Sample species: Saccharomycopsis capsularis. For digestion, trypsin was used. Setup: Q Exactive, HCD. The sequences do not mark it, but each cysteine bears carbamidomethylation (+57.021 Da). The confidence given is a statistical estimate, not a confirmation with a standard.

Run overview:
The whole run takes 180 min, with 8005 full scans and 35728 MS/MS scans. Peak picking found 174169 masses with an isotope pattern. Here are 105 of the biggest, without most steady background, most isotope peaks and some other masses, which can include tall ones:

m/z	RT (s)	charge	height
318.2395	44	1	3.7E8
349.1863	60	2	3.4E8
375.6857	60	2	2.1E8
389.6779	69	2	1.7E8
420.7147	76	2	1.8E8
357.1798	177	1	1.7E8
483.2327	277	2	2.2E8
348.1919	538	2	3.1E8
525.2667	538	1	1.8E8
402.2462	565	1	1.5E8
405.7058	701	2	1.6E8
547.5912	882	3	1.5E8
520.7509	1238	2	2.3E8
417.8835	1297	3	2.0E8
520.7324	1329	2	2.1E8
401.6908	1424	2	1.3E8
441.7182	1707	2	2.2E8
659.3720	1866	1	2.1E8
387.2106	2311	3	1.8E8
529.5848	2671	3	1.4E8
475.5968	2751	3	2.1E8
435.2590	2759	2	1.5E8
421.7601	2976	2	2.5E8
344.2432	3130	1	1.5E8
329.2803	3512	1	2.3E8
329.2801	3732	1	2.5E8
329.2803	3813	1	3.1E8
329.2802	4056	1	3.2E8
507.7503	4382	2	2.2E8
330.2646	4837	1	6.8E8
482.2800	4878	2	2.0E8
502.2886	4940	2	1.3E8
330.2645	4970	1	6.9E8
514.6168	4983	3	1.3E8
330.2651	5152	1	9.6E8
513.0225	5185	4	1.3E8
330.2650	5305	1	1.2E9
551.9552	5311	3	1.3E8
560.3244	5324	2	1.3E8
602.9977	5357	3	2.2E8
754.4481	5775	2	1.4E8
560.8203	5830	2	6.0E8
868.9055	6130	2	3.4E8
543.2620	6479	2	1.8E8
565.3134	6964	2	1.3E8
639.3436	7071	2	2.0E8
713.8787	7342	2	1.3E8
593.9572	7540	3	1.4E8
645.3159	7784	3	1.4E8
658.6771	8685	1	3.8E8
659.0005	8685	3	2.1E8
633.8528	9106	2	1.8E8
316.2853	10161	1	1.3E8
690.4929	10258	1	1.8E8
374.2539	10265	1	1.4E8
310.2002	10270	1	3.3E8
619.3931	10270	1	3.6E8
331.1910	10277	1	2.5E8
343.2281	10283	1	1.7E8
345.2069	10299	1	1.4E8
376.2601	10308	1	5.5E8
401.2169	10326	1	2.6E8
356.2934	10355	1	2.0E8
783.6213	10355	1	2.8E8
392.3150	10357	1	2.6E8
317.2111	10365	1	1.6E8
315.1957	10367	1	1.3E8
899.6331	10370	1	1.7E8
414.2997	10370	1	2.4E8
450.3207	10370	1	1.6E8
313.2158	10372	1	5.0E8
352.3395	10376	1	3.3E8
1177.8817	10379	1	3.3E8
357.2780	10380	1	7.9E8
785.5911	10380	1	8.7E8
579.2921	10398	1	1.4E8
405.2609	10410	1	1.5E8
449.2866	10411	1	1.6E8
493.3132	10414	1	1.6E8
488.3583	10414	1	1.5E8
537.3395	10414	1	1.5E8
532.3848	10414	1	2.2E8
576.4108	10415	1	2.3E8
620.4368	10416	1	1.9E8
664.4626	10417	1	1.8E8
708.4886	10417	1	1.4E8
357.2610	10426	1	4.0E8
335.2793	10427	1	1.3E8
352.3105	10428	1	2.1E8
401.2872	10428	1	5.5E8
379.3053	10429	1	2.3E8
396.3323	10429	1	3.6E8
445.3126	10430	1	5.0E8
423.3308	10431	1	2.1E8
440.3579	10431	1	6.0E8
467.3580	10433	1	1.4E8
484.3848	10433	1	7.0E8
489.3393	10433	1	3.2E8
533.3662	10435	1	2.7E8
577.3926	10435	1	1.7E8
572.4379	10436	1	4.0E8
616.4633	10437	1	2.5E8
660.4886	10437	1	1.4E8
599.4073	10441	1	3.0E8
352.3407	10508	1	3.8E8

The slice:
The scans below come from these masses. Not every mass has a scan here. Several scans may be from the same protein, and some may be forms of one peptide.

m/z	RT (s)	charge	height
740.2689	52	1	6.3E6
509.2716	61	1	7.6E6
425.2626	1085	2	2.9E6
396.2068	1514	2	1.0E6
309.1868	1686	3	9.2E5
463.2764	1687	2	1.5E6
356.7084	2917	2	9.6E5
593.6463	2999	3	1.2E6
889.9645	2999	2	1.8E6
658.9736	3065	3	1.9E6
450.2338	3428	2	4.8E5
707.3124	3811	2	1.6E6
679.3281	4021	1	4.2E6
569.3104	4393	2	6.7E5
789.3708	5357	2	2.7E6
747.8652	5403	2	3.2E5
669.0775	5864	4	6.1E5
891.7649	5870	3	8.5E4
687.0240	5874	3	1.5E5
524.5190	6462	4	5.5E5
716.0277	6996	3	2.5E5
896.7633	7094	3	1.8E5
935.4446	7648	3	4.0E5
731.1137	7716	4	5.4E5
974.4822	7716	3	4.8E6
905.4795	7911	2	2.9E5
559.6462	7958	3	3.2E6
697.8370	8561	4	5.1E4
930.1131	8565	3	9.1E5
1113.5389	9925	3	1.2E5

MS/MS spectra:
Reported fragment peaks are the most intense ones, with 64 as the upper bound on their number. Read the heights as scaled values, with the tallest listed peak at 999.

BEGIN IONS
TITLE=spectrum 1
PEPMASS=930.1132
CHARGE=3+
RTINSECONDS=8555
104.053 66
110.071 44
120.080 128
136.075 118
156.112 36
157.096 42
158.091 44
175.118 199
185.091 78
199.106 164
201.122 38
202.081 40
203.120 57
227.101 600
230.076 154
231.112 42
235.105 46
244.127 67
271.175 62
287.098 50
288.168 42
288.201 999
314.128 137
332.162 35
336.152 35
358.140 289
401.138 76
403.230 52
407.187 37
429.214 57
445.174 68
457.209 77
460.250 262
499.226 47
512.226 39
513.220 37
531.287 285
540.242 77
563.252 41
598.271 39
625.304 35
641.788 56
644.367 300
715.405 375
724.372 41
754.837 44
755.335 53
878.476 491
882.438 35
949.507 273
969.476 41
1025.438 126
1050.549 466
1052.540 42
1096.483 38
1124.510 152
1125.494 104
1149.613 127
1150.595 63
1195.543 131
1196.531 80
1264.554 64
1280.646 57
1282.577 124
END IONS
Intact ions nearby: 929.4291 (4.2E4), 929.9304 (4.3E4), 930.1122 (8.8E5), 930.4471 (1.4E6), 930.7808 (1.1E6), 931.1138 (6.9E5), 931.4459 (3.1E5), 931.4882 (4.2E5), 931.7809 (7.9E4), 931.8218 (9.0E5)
Likeliest peptide: NDGNPATHAFVASPEMVTAYAIAGDLR
P(correct): 0.99
Assigned peaks: 104.053 Imm-M | 110.071 Imm-H | 120.080 Imm-F | 136.075 Imm-Y | 157.096 int SP-CO | 158.091 y1-NH3 | 175.118 y1 | 185.091 int SP | 199.106 int PE-CO | 201.122 int VT | 202.081 a2 | 227.101 int PE | 230.076 b2 | 235.105 int AY | 271.175 y2-NH3 | 287.098 b3 | 288.201 y2 | 332.162 int MVT | 336.152 int TAY | 358.140 int PEM | 401.138 b4 | 403.230 y3 | 407.187 int TAYA | 445.174 int SPEM | 457.209 int PEMV | 460.250 y4 | 513.220 b10 2+ | 531.287 y5 | 598.271 b12 2+ | 625.304 int PATHAF | 641.788 b13 2+ | 644.367 y6 | 715.405 y7 | 754.837 b15 2+ | 755.335 b15 2+ M+1 | 878.476 y8 | 882.438 y17 2+ | 949.507 y9 | 1025.438 b10 | 1050.549 y10 | 1124.510 b11 | 1149.613 y11 | 1195.543 b12 | 1264.554 b13-H2O | 1280.646 y12 | 1282.577 b13

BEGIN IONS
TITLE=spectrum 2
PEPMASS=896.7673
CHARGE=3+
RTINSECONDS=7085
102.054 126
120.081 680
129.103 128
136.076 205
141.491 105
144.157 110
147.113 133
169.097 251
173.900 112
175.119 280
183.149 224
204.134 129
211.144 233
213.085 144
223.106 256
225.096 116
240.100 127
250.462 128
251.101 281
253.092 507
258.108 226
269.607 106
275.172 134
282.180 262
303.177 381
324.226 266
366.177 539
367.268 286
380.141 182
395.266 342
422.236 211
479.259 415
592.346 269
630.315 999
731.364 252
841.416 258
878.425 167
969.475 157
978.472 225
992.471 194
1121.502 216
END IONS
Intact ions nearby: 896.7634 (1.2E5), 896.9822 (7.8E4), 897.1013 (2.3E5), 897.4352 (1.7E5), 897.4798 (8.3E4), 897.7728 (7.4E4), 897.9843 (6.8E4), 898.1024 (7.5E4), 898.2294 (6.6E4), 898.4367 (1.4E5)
Likeliest peptide: DHLLIEQEFVTNQENFTPTEQR
P(correct): 0.99
Assigned peaks: 102.054 Imm-E | 120.081 Imm-F | 175.119 y1 | 225.096 a2 | 253.092 b2 | 258.108 int EQ | 303.177 y2 | 366.177 b3 | 479.259 b4 | 592.346 b5 | 630.315 y5 | 731.364 y6 | 878.425 y7 | 978.472 b8 | 992.471 y8 | 1121.502 y9

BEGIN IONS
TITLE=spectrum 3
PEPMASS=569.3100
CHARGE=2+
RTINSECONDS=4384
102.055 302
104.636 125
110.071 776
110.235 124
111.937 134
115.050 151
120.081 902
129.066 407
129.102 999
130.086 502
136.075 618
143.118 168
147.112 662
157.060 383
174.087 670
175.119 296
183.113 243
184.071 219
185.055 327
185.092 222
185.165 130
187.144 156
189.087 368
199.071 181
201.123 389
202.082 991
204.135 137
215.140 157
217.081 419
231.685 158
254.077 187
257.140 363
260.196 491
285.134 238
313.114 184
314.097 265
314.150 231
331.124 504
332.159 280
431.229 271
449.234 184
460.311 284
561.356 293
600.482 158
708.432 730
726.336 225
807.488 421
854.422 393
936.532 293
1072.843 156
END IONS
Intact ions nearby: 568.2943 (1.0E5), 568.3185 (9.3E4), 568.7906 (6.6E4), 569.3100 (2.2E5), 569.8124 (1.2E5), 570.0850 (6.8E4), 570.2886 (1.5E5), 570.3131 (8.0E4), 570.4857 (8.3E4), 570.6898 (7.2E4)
Likeliest peptide: NSEVFTTVIK
P(correct): 0.99
Assigned peaks: 102.055 Imm-E | 120.081 Imm-F | 129.102 y1-H2O | 130.086 y1-NH3 | 147.112 y1 | 174.087 a2 | 183.113 int TV-H2O | 184.071 b2-H2O | 185.055 b2-NH3 | 189.087 int SE-CO | 199.071 int SE-H2O | 201.123 int TV | 202.082 b2 | 217.081 int SE | 260.196 y2 | 313.114 b3-H2O | 314.097 b3-NH3 | 331.124 b3 | 460.311 y4 | 561.356 y5 | 708.432 y6 | 807.488 y7 | 936.532 y8

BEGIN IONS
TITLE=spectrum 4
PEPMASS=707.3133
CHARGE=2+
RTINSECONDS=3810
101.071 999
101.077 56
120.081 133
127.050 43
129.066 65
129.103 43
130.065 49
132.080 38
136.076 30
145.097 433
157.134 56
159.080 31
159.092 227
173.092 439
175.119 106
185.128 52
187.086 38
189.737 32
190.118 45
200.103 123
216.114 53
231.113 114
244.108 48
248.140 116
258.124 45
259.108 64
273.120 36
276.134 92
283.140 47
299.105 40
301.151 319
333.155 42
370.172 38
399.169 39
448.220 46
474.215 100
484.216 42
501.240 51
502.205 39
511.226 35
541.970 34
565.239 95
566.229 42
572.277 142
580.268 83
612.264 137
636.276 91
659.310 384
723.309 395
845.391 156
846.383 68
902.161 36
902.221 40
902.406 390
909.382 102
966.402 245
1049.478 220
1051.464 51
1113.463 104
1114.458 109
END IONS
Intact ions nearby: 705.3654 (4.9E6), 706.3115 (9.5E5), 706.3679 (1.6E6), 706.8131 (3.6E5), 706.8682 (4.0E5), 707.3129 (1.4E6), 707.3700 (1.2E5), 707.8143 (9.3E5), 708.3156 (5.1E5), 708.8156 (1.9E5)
Likeliest peptide: TAQFGWSANM[Oxidation]ER
P(correct): 0.99
Assigned peaks: 101.071 Imm-Q | 120.081 Imm-F | 145.097 a2 | 159.092 Imm-W | 173.092 b2 | 175.119 y1 | 273.120 int SAN | 283.140 b3-H2O | 301.151 b3 | 333.155 int QFG | 448.220 b4 | 501.240 y4-CH4SO | 565.239 y4 | 572.277 y5-CH4SO | 612.264 y10-H2O 2+ | 636.276 y5 | 659.310 y6-CH4SO | 723.309 y6 | 845.391 y7-CH4SO | 902.406 y8-CH4SO | 909.382 y7 | 966.402 y8 | 1049.478 y9-CH4SO | 1113.463 y9 | 1114.458 y9 M+1

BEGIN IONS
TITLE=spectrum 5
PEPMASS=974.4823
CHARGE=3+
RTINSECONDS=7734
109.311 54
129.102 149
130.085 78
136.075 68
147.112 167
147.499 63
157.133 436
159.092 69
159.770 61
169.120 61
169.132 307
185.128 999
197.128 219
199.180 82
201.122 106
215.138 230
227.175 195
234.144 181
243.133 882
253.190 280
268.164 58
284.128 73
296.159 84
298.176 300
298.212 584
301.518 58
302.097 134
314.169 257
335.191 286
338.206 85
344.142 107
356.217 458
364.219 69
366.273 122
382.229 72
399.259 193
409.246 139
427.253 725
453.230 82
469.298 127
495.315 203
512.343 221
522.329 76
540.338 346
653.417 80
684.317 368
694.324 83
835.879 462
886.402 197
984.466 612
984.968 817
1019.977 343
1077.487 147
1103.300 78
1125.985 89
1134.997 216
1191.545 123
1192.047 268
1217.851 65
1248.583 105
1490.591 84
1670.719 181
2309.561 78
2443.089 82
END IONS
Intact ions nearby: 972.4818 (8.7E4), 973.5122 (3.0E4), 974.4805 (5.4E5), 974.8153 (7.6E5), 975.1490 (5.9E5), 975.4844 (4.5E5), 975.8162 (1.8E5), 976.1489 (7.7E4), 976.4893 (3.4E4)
Likeliest peptide: ALLELLDDAPVTPGETRPAYDGYETSK
P(correct): 0.99
Assigned peaks: 129.102 y1-H2O | 130.085 y1-NH3 | 136.075 Imm-Y | 147.112 y1 | 157.133 a2 | 159.092 y3-H2O 2+ | 169.132 int PV-CO | 185.128 b2 | 197.128 int PV | 199.180 int LL-CO | 201.122 int VT | 215.138 int LE-CO | 227.175 int LL | 234.144 y2 | 243.133 int LE | 268.164 int APV | 298.176 int PVT | 298.212 b3 | 302.097 int DDA | 335.191 y3 | 338.206 int LLE-H2O | 344.142 int LDD | 356.217 int LLE | 399.259 a4 | 409.246 b4-H2O | 427.253 b4 | 469.298 int LLEL | 512.343 a5 | 522.329 b5-H2O | 540.338 b5 | 653.417 b6 | 684.317 y6 | 694.324 y12 2+ | 835.879 y15 2+ | 886.402 y16 2+ | 984.466 y18 2+ | 984.968 y18 2+ M+1 | 1019.977 y19 2+ | 1077.487 y20 2+ | 1134.997 y21 2+ | 1191.545 y22 2+ | 1192.047 y22 2+ M+1

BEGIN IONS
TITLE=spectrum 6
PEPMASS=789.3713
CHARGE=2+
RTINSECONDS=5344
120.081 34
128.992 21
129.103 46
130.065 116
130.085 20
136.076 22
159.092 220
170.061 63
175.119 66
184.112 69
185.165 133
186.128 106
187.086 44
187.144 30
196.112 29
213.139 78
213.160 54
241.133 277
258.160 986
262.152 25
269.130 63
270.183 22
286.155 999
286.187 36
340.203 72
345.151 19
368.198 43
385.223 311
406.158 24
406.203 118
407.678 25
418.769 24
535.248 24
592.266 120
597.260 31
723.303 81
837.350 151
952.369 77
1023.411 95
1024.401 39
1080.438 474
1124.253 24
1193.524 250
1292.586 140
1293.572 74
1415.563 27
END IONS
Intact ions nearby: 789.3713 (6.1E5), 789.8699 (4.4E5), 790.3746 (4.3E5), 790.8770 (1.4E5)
Likeliest peptide: WVVVGAENMGEGSSR
P(correct): 0.99
Assigned peaks: 159.092 Imm-W | 175.119 y1 | 258.160 a2 | 262.152 y2 | 286.155 b2 | 385.223 b3 | 406.203 y4 | 535.248 y5 | 592.266 y6 | 597.260 y12 2+ | 723.303 y7 | 837.350 y8 | 1193.524 y12 | 1292.586 y13

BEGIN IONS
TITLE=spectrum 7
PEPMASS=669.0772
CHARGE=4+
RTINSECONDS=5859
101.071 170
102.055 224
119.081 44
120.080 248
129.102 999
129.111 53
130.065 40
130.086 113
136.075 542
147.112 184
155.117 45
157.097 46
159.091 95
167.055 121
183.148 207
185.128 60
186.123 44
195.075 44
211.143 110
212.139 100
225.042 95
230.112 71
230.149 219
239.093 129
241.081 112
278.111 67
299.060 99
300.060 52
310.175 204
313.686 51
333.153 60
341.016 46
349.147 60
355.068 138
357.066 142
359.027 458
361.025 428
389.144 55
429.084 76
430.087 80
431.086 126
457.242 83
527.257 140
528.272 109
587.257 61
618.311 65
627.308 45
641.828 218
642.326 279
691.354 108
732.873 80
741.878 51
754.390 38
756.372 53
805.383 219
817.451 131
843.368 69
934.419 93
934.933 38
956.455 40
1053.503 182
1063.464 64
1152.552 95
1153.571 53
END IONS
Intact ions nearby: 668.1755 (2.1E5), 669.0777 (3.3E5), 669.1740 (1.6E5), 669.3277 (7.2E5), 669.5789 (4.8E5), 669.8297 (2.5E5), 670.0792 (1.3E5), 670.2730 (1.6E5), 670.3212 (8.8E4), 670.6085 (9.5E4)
Likeliest peptide: TKPLWSRNPSEVTQDEYNAFYK
P(correct): 0.90
Assigned peaks: 101.071 Imm-Q | 102.055 Imm-E | 120.080 Imm-F | 129.102 y1-H2O | 129.111 Imm-R | 130.086 y1-NH3 | 136.075 Imm-Y | 147.112 y1 | 159.091 Imm-W | 212.139 b2-H2O | 230.149 b2 | 310.175 y2 | 313.686 b5 2+ | 333.153 int NAF | 349.147 int YNA | 457.242 y3 | 528.272 y4 | 642.326 y5 | 805.383 y6 | 934.419 y7

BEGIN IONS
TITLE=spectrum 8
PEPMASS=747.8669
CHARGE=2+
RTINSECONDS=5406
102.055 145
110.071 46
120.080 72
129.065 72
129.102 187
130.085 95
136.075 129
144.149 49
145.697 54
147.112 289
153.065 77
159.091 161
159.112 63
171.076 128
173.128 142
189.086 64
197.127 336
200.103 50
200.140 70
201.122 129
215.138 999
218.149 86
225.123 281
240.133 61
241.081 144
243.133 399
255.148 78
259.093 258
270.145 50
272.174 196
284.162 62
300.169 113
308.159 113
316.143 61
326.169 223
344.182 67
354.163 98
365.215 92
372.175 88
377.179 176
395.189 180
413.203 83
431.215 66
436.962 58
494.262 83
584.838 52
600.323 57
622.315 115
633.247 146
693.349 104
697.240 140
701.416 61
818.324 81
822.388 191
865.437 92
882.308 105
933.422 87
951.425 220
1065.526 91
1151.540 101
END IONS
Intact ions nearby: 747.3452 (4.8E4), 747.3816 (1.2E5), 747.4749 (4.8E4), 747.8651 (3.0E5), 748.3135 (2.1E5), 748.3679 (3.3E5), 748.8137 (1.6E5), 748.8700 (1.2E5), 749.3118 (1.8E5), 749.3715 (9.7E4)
Likeliest peptide: no peptide assigned

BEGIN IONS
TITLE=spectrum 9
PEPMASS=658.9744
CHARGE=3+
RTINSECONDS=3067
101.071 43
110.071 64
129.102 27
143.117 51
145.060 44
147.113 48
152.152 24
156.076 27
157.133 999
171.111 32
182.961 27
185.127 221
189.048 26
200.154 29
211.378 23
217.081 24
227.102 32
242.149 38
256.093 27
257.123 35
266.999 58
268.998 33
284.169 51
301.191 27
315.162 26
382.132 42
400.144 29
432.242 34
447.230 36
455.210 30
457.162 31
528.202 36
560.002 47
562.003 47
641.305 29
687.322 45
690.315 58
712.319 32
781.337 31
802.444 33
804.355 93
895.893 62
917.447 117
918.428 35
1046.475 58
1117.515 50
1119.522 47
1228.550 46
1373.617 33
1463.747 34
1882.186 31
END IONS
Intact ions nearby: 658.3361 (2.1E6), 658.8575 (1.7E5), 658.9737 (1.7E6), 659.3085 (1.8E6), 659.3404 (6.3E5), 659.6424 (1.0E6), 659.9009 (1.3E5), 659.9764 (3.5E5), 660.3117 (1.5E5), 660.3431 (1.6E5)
Likeliest peptide: AIGSGSEGAQAELNNEYHK
P(correct): 0.99
Assigned peaks: 101.071 Imm-Q | 110.071 Imm-H | 129.102 y1-H2O | 143.117 int IG-CO | 145.060 int GS | 147.113 y1 | 157.133 a2 | 171.111 int IG | 185.127 b2 | 217.081 int SE | 242.149 b3 | 257.123 int GAQ | 284.169 y2 | 315.162 int IGSG | 447.230 y3 | 687.322 y12 2+ | 690.315 y5 | 712.319 b9-H2O | 804.355 y6 | 895.893 y17 2+ | 917.447 y7 | 1046.475 y8 | 1117.515 y9 | 1228.550 y10-NH3 | 1373.617 y12

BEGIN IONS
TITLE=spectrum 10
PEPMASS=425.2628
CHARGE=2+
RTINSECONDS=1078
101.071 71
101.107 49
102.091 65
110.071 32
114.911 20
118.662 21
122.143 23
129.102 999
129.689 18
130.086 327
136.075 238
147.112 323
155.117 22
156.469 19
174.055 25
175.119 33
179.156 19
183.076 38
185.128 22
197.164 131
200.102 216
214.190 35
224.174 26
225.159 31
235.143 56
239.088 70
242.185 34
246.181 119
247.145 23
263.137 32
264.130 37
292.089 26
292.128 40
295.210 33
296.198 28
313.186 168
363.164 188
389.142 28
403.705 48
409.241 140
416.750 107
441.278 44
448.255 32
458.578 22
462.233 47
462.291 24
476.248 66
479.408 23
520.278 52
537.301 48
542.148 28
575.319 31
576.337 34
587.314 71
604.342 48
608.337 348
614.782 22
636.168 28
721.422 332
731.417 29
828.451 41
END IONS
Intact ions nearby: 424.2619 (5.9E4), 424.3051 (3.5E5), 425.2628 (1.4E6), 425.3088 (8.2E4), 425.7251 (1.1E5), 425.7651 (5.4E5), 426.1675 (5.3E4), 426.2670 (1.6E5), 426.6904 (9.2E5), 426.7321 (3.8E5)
Likeliest peptide: KLAQYVK
P(correct): 0.99
Assigned peaks: 101.071 Imm-Q | 101.107 a1 | 129.102 y1-H2O | 130.086 y1-NH3 | 136.075 Imm-Y | 147.112 y1 | 185.128 int LA | 200.102 int AQ | 214.190 a2 | 224.174 b2-H2O | 225.159 b2-NH3 | 235.143 int YV-CO | 242.185 b2 | 246.181 y2 | 263.137 int YV | 292.128 int QY | 295.210 b3-H2O | 296.198 b3-NH3 | 313.186 int LAQ | 363.164 int AQY | 409.241 y3 | 416.750 prec-NH3 2+ | 441.278 b4 | 462.233 int AQYV | 476.248 int LAQY | 520.278 y4-NH3 | 537.301 y4 | 587.314 b5-NH3 | 604.342 b5 | 608.337 y5 | 721.422 y6

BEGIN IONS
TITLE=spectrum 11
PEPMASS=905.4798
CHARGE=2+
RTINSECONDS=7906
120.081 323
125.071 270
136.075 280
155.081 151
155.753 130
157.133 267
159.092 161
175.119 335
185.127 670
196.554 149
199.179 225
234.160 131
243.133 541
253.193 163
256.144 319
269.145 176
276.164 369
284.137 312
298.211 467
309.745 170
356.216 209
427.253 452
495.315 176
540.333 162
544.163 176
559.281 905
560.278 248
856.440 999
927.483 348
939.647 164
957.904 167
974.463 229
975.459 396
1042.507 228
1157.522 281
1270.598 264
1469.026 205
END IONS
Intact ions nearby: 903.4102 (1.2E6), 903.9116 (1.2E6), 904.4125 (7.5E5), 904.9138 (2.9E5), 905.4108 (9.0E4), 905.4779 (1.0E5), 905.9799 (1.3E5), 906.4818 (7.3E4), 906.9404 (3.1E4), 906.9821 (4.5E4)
Against scan 5, this peptide measures about 1111.48 Da lighter. The peaks in common include that scan's b2, b3, b4 and b5.
Likeliest peptide: ALLELLDDAPVTPGETR
P(correct): 0.99
Assigned peaks: 155.081 int PG | 157.133 a2 | 175.119 y1 | 185.127 b2 | 243.133 int LE | 276.164 y2 | 298.211 b3 | 356.216 int LLE | 427.253 b4 | 540.333 b5 | 559.281 y5 | 856.440 y8 | 927.483 y9 | 1042.507 y10 | 1157.522 y11 | 1270.598 y12

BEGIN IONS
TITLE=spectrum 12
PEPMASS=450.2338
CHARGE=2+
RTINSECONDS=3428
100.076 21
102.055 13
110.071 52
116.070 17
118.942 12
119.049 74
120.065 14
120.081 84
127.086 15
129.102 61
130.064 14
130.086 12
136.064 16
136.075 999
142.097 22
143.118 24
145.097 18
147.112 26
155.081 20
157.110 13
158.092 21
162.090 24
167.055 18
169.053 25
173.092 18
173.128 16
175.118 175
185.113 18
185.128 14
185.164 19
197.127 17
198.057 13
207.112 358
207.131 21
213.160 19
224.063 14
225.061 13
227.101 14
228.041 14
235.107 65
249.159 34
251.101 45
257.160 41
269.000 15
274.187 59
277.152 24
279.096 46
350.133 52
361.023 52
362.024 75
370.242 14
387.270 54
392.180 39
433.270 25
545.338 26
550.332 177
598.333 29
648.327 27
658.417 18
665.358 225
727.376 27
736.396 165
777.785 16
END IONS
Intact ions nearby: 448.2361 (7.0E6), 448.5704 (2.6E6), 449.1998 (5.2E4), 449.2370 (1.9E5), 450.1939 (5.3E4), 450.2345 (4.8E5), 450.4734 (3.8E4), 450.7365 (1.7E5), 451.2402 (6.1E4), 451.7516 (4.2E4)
Likeliest peptide: YADYLVR
P(correct): 0.99
Assigned peaks: 136.075 Imm-Y | 157.110 y1-H2O | 158.092 y1-NH3 | 175.118 y1 | 185.164 int LV-CO | 207.112 a2 | 213.160 int LV | 235.107 b2 | 249.159 int YL-CO | 251.101 int DY-CO | 257.160 y2-NH3 | 274.187 y2 | 277.152 int YL | 279.096 int DY | 350.133 b3 | 370.242 y3-NH3 | 387.270 y3 | 392.180 int DYL | 550.332 y4 | 648.327 y5-NH3 | 665.358 y5 | 736.396 y6

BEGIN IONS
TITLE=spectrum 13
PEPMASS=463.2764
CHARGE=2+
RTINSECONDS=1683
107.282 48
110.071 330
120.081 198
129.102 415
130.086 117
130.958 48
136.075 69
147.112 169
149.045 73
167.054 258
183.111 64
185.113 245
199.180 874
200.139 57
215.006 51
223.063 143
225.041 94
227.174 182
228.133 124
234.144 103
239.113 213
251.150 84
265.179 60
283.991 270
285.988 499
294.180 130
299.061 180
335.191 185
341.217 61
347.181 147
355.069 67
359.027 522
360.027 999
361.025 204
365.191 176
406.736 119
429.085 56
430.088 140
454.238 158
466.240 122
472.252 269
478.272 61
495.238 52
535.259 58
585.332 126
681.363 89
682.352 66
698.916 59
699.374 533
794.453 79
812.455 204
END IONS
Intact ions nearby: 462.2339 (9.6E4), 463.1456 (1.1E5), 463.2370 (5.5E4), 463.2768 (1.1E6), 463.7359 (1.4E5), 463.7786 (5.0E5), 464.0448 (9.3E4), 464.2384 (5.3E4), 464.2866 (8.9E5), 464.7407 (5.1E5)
Likeliest peptide: ILNIHTSK
P(correct): 0.99
Assigned peaks: 110.071 Imm-H | 129.102 y1-H2O | 130.086 y1-NH3 | 147.112 y1 | 199.180 a2 | 227.174 b2 | 234.144 y2 | 335.191 y3 | 341.217 b3 | 365.191 int NIH | 406.736 y7 2+ | 454.238 y4-H2O | 466.240 int NIHT | 472.252 y4 | 478.272 int LNIH | 585.332 y5 | 681.363 y6-H2O | 682.352 y6-NH3 | 699.374 y6 | 794.453 y7-H2O | 812.455 y7

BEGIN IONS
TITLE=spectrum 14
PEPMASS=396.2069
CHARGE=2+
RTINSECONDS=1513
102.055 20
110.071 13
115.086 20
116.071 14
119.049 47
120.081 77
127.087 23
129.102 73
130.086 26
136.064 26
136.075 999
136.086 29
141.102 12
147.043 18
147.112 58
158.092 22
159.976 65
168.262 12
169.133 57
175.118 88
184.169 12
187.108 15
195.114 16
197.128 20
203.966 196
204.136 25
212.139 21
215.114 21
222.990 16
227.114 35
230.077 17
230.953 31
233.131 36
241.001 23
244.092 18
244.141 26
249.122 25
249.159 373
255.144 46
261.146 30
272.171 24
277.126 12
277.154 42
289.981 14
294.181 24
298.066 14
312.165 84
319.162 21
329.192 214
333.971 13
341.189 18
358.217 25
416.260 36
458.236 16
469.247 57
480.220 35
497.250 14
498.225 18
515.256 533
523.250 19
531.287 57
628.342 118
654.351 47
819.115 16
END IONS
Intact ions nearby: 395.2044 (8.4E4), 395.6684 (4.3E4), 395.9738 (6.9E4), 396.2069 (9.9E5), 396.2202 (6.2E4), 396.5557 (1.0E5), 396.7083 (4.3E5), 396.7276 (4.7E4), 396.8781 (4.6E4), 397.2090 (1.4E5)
Likeliest peptide: no peptide assigned

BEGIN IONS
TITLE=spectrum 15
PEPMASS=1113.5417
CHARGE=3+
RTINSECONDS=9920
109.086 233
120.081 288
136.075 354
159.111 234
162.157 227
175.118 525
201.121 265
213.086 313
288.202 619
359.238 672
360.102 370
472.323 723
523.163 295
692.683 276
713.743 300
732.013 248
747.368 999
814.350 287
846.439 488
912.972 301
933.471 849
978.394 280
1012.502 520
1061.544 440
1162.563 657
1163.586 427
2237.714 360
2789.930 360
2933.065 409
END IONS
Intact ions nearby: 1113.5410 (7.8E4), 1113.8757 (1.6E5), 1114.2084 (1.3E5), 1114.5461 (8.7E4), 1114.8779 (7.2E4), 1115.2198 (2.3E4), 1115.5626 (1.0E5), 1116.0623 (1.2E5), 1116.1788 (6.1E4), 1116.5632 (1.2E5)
Likeliest peptide: VASLNHDLYYDENISVETLTQSVCDLALR
P(correct): 0.90
Assigned peaks: 136.075 Imm-Y | 175.118 y1 | 201.121 int SL | 288.202 y2 | 359.238 y3 | 472.323 y4 | 747.368 y6 | 846.439 y7 | 933.471 y8 | 1061.544 y9 | 1162.563 y10 | 1163.586 y20 2+

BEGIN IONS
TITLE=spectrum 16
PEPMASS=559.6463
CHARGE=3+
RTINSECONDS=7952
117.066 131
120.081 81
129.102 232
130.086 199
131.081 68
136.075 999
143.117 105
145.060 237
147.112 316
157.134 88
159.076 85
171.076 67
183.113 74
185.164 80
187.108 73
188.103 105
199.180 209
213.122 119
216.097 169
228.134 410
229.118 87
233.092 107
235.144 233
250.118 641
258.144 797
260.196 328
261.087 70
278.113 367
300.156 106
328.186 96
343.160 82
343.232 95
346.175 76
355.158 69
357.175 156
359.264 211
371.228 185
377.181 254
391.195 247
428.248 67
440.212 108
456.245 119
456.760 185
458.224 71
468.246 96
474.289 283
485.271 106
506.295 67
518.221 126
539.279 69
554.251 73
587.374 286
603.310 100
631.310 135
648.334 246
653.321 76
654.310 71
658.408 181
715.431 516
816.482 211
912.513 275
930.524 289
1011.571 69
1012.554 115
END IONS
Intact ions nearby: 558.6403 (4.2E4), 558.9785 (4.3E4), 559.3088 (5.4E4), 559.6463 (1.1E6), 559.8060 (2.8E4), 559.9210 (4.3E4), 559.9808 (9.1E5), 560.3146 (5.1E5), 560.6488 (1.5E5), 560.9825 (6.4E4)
Likeliest peptide: QLVSVNVTAGWKSGTK picked at isotope +2
P(correct): 0.35
Runners-up: something else 0.65
Assigned peaks: 129.102 y1-H2O | 130.086 y1-NH3 | 147.112 y1 | 428.248 b4 | 468.246 y9 2+ | 912.513 b9

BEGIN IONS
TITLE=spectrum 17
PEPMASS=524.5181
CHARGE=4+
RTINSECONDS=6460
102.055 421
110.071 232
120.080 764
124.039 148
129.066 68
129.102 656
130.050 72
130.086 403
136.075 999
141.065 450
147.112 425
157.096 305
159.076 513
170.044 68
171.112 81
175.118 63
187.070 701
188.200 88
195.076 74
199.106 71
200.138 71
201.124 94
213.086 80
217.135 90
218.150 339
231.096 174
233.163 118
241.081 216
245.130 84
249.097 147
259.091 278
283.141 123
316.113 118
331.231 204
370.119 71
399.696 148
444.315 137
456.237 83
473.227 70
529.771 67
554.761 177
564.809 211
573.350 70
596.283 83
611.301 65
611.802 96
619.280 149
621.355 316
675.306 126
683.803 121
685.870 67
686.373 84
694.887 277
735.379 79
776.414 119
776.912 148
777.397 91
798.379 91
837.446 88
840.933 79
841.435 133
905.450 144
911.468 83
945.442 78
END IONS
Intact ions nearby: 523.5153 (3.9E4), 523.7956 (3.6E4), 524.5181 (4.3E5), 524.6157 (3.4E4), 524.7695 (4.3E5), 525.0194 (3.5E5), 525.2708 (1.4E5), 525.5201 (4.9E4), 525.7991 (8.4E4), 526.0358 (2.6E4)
Likeliest peptide: no confident match

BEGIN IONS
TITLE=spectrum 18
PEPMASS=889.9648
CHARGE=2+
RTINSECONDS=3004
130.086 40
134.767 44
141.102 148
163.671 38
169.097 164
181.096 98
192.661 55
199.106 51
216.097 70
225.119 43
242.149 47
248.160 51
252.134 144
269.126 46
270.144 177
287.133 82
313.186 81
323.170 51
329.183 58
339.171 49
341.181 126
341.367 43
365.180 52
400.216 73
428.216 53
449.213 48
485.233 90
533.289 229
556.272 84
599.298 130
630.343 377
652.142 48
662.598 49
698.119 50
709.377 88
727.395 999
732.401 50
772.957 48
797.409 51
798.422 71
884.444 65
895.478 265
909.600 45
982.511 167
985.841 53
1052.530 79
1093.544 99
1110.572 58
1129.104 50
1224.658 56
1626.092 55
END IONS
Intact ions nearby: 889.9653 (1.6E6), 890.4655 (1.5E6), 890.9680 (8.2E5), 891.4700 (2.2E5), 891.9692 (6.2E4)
Likeliest peptide: APTASQLQSPAPPPSTTK
P(correct): 0.99
Assigned peaks: 130.086 y1-NH3 | 141.102 a2 | 169.097 b2 | 181.096 int PT-H2O | 199.106 int PT | 216.097 int SQ | 242.149 a3 | 248.160 y2 | 252.134 b3-H2O | 269.126 int ASQ-H2O | 270.144 b3 | 287.133 int ASQ | 313.186 a4 | 323.170 b4-H2O | 329.183 int SQL | 341.181 b4 | 400.216 a5 | 428.216 b5 | 485.233 int PTASQ | 533.289 y5 | 556.272 b6 | 630.343 y6 | 709.377 y7-H2O | 727.395 y7 | 797.409 b8 | 798.422 y8 | 884.444 b9 | 895.478 y9 | 982.511 y10 | 1052.530 b11 | 1093.544 y11-NH3 | 1110.572 y11

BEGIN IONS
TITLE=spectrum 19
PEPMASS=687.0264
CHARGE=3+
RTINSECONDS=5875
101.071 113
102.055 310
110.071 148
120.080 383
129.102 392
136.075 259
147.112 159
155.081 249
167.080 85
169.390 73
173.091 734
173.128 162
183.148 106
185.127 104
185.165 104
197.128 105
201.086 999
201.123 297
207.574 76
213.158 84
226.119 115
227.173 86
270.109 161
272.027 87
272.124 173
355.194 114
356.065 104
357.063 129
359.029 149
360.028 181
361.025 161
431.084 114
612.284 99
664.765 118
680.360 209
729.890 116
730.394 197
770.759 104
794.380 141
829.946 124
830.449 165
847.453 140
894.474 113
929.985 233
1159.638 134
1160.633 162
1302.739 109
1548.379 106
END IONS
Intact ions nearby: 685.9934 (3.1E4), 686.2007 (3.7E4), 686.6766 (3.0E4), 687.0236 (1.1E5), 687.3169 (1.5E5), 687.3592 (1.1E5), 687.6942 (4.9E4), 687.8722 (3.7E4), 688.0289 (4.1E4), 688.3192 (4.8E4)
Likeliest peptide: AEAESLVAEAQLSNITREK
P(correct): 0.90
Assigned peaks: 101.071 Imm-Q | 102.055 Imm-E | 129.102 y1-H2O | 147.112 y1 | 173.091 a2 | 201.086 b2 | 272.124 b3 | 680.360 y12 2+ | 729.890 y13 2+ | 730.394 y13 2+ M+1 | 829.946 y15 2+ | 830.449 y7-NH3 | 847.453 y7 | 894.474 y16 2+ | 929.985 y17 2+ | 1159.638 y10 | 1160.633 y10 M+1

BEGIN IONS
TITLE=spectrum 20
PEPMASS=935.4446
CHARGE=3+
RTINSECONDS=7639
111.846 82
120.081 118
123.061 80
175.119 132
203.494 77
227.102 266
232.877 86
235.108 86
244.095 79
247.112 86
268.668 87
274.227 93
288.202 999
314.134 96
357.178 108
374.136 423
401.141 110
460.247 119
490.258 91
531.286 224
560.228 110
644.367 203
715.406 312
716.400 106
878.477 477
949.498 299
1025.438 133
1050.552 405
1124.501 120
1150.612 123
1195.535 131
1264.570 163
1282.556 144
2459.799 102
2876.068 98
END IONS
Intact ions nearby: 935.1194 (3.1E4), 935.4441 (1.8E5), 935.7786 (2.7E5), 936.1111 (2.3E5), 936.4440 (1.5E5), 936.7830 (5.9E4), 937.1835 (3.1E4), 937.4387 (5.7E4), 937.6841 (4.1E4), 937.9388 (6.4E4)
Against scan 1, this peptide measures about 15.99 Da heavier. Shared peaks include that scan's y2, y4, y5, y6, y7, y8, y9 and y10.
Likeliest peptide: NDGNPATHAFVASPEM[Oxidation]VTAYAIAGDLR
P(correct): 0.98
Assigned peaks: 120.081 Imm-F | 175.119 y1 | 227.102 int PE | 235.108 int AY | 288.202 y2 | 314.134 int SPE | 374.136 int PEM[Oxidation] | 401.141 b4 | 460.247 y4 | 531.286 y5 | 644.367 y6 | 715.406 y7 | 878.477 y8 | 949.498 y9 | 1025.438 b10 | 1050.552 y10 | 1124.501 b11 | 1195.535 b12 | 1264.570 b13-H2O | 1282.556 b13

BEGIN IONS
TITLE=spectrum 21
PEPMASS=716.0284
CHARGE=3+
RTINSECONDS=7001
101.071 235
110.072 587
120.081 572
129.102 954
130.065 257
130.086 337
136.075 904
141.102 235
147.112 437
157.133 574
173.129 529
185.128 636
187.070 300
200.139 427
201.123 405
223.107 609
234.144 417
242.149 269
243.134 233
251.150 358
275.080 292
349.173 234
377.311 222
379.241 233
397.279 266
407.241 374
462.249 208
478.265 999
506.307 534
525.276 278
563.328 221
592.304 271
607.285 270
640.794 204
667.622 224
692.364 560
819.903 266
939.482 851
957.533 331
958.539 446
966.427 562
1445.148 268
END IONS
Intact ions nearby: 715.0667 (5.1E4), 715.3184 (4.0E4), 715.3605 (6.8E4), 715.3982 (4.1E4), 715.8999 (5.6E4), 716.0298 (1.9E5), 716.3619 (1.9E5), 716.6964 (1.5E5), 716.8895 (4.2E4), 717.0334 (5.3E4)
Likeliest peptide: HLGVVGECNIQYALNPFSK
P(correct): 0.99
Assigned peaks: 101.071 Imm-Q | 110.072 Imm-H | 120.081 Imm-F | 129.102 y1-H2O | 130.086 y1-NH3 | 136.075 Imm-Y | 147.112 y1 | 157.133 int AL-CO | 185.128 int AL | 187.070 int GE | 234.144 y2 | 242.149 int IQ | 251.150 b2 | 275.080 int CN | 379.241 a4 | 407.241 b4 | 478.265 y4 | 506.307 b5 | 525.276 y9-H2O 2+ | 563.328 b6 | 592.304 y5 | 692.364 b7 | 939.482 y8

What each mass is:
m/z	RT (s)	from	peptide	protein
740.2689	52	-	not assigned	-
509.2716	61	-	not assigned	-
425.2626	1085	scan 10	KLAQYVK	Lipid-binding protein (A0AAV5QI27)
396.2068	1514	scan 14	not assigned	-
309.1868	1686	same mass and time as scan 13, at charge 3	ILNIHTSK	26S proteasome regulatory subunit 4 homolog (A0AAV5QLB6)
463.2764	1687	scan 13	ILNIHTSK	26S proteasome regulatory subunit 4 homolog (A0AAV5QLB6)
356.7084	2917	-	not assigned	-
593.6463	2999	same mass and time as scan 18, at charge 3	APTASQLQSPAPPPSTTK	Lipid-binding protein (A0AAV5QI27)
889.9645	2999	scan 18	APTASQLQSPAPPPSTTK	Lipid-binding protein (A0AAV5QI27)
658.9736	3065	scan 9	AIGSGSEGAQAELNNEYHK	Proteasome core particle subunit alpha 5 (A0AAV5QGL2)
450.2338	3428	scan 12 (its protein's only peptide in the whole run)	YADYLVR	Erp2 protein (A0AAV5QQZ2) (rests on one peptide)
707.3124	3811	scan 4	TAQFGWSANM[Oxidation]ER	Hsp90 family chaperone (A0AAV5QG49)
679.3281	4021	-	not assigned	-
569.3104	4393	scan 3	NSEVFTTVIK	Coatomer subunit beta' (A0AAV5QET5)
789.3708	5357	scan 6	WVVVGAENMGEGSSR	Aconitate hydratase, mitochondrial (A0AAV5QMB7)
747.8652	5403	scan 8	not assigned	-
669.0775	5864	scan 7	TKPLWSRNPSEVTQDEYNAFYK	Hsp90 family chaperone (A0AAV5QG49)
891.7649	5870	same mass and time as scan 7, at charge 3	TKPLWSRNPSEVTQDEYNAFYK	Hsp90 family chaperone (A0AAV5QG49)
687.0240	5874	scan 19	AEAESLVAEAQLSNITREK	Lipid-binding protein (A0AAV5QI27)
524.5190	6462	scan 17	not assigned	-
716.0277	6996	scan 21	HLGVVGECNIQYALNPFSK	Pyrimidine-specific carbamoyl phosphate synthase-aspartate carbamoyl transferase (A0AAV5QM84)
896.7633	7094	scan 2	DHLLIEQEFVTNQENFTPTEQR	26S proteasome regulatory subunit 4 homolog (A0AAV5QLB6)
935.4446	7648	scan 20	NDGNPATHAFVASPEM[Oxidation]VTAYAIAGDLR	Aconitate hydratase, mitochondrial (A0AAV5QMB7)
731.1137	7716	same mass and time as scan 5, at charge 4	ALLELLDDAPVTPGETRPAYDGYETSK	Lipid-binding protein (A0AAV5QI27)
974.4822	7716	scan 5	ALLELLDDAPVTPGETRPAYDGYETSK	Lipid-binding protein (A0AAV5QI27)
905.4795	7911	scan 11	ALLELLDDAPVTPGETR	Lipid-binding protein (A0AAV5QI27)
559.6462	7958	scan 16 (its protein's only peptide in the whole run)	QLVSVNVTAGWKSGTK picked at isotope +2 (only a guess)	Type II HSP40 co-chaperone (A0AAV5QS48), if the peptide is right (rests on one peptide)
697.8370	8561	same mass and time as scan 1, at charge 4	NDGNPATHAFVASPEMVTAYAIAGDLR	Aconitate hydratase, mitochondrial (A0AAV5QMB7)
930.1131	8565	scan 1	NDGNPATHAFVASPEMVTAYAIAGDLR	Aconitate hydratase, mitochondrial (A0AAV5QMB7)
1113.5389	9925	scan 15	VASLNHDLYYDENISVETLTQSVCDLALR	Proteasome core particle subunit alpha 5 (A0AAV5QGL2)

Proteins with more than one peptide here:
- Scans 1, 6 and 20: 2 peptides of Aconitate hydratase, mitochondrial (DASC09_030410, A0AAV5QMB7, Saccharomycopsis crataegensis). These scans cover residues 482-508 and 659-673 of its 784 residues.
- Scans 2 and 13: 2 peptides of 26S proteasome regulatory subunit 4 homolog (DASC09_026960, A0AAV5QLB6, Saccharomycopsis crataegensis). These scans cover residues 69-90 and 363-370 of its 439 residues.
- Scans 4 and 7: 2 peptides of Hsp90 family chaperone (DASC09_009120, A0AAV5QG49, Saccharomycopsis crataegensis). These scans cover residues 268-289 and 575-586 of its 703 residues.
- Scans 5, 10, 11, 18 and 19: 5 peptides of Lipid-binding protein (DASC09_013650, A0AAV5QI27, Saccharomycopsis crataegensis). These scans cover residues 12-29, 57-63, 176-194 and 222-248 of its 327 residues.
- Scans 9 and 15: 2 peptides of Proteasome core particle subunit alpha 5 (DASC09_014000, A0AAV5QGL2, Saccharomycopsis crataegensis). These scans cover residues 94-122 and 170-188 of its 256 residues.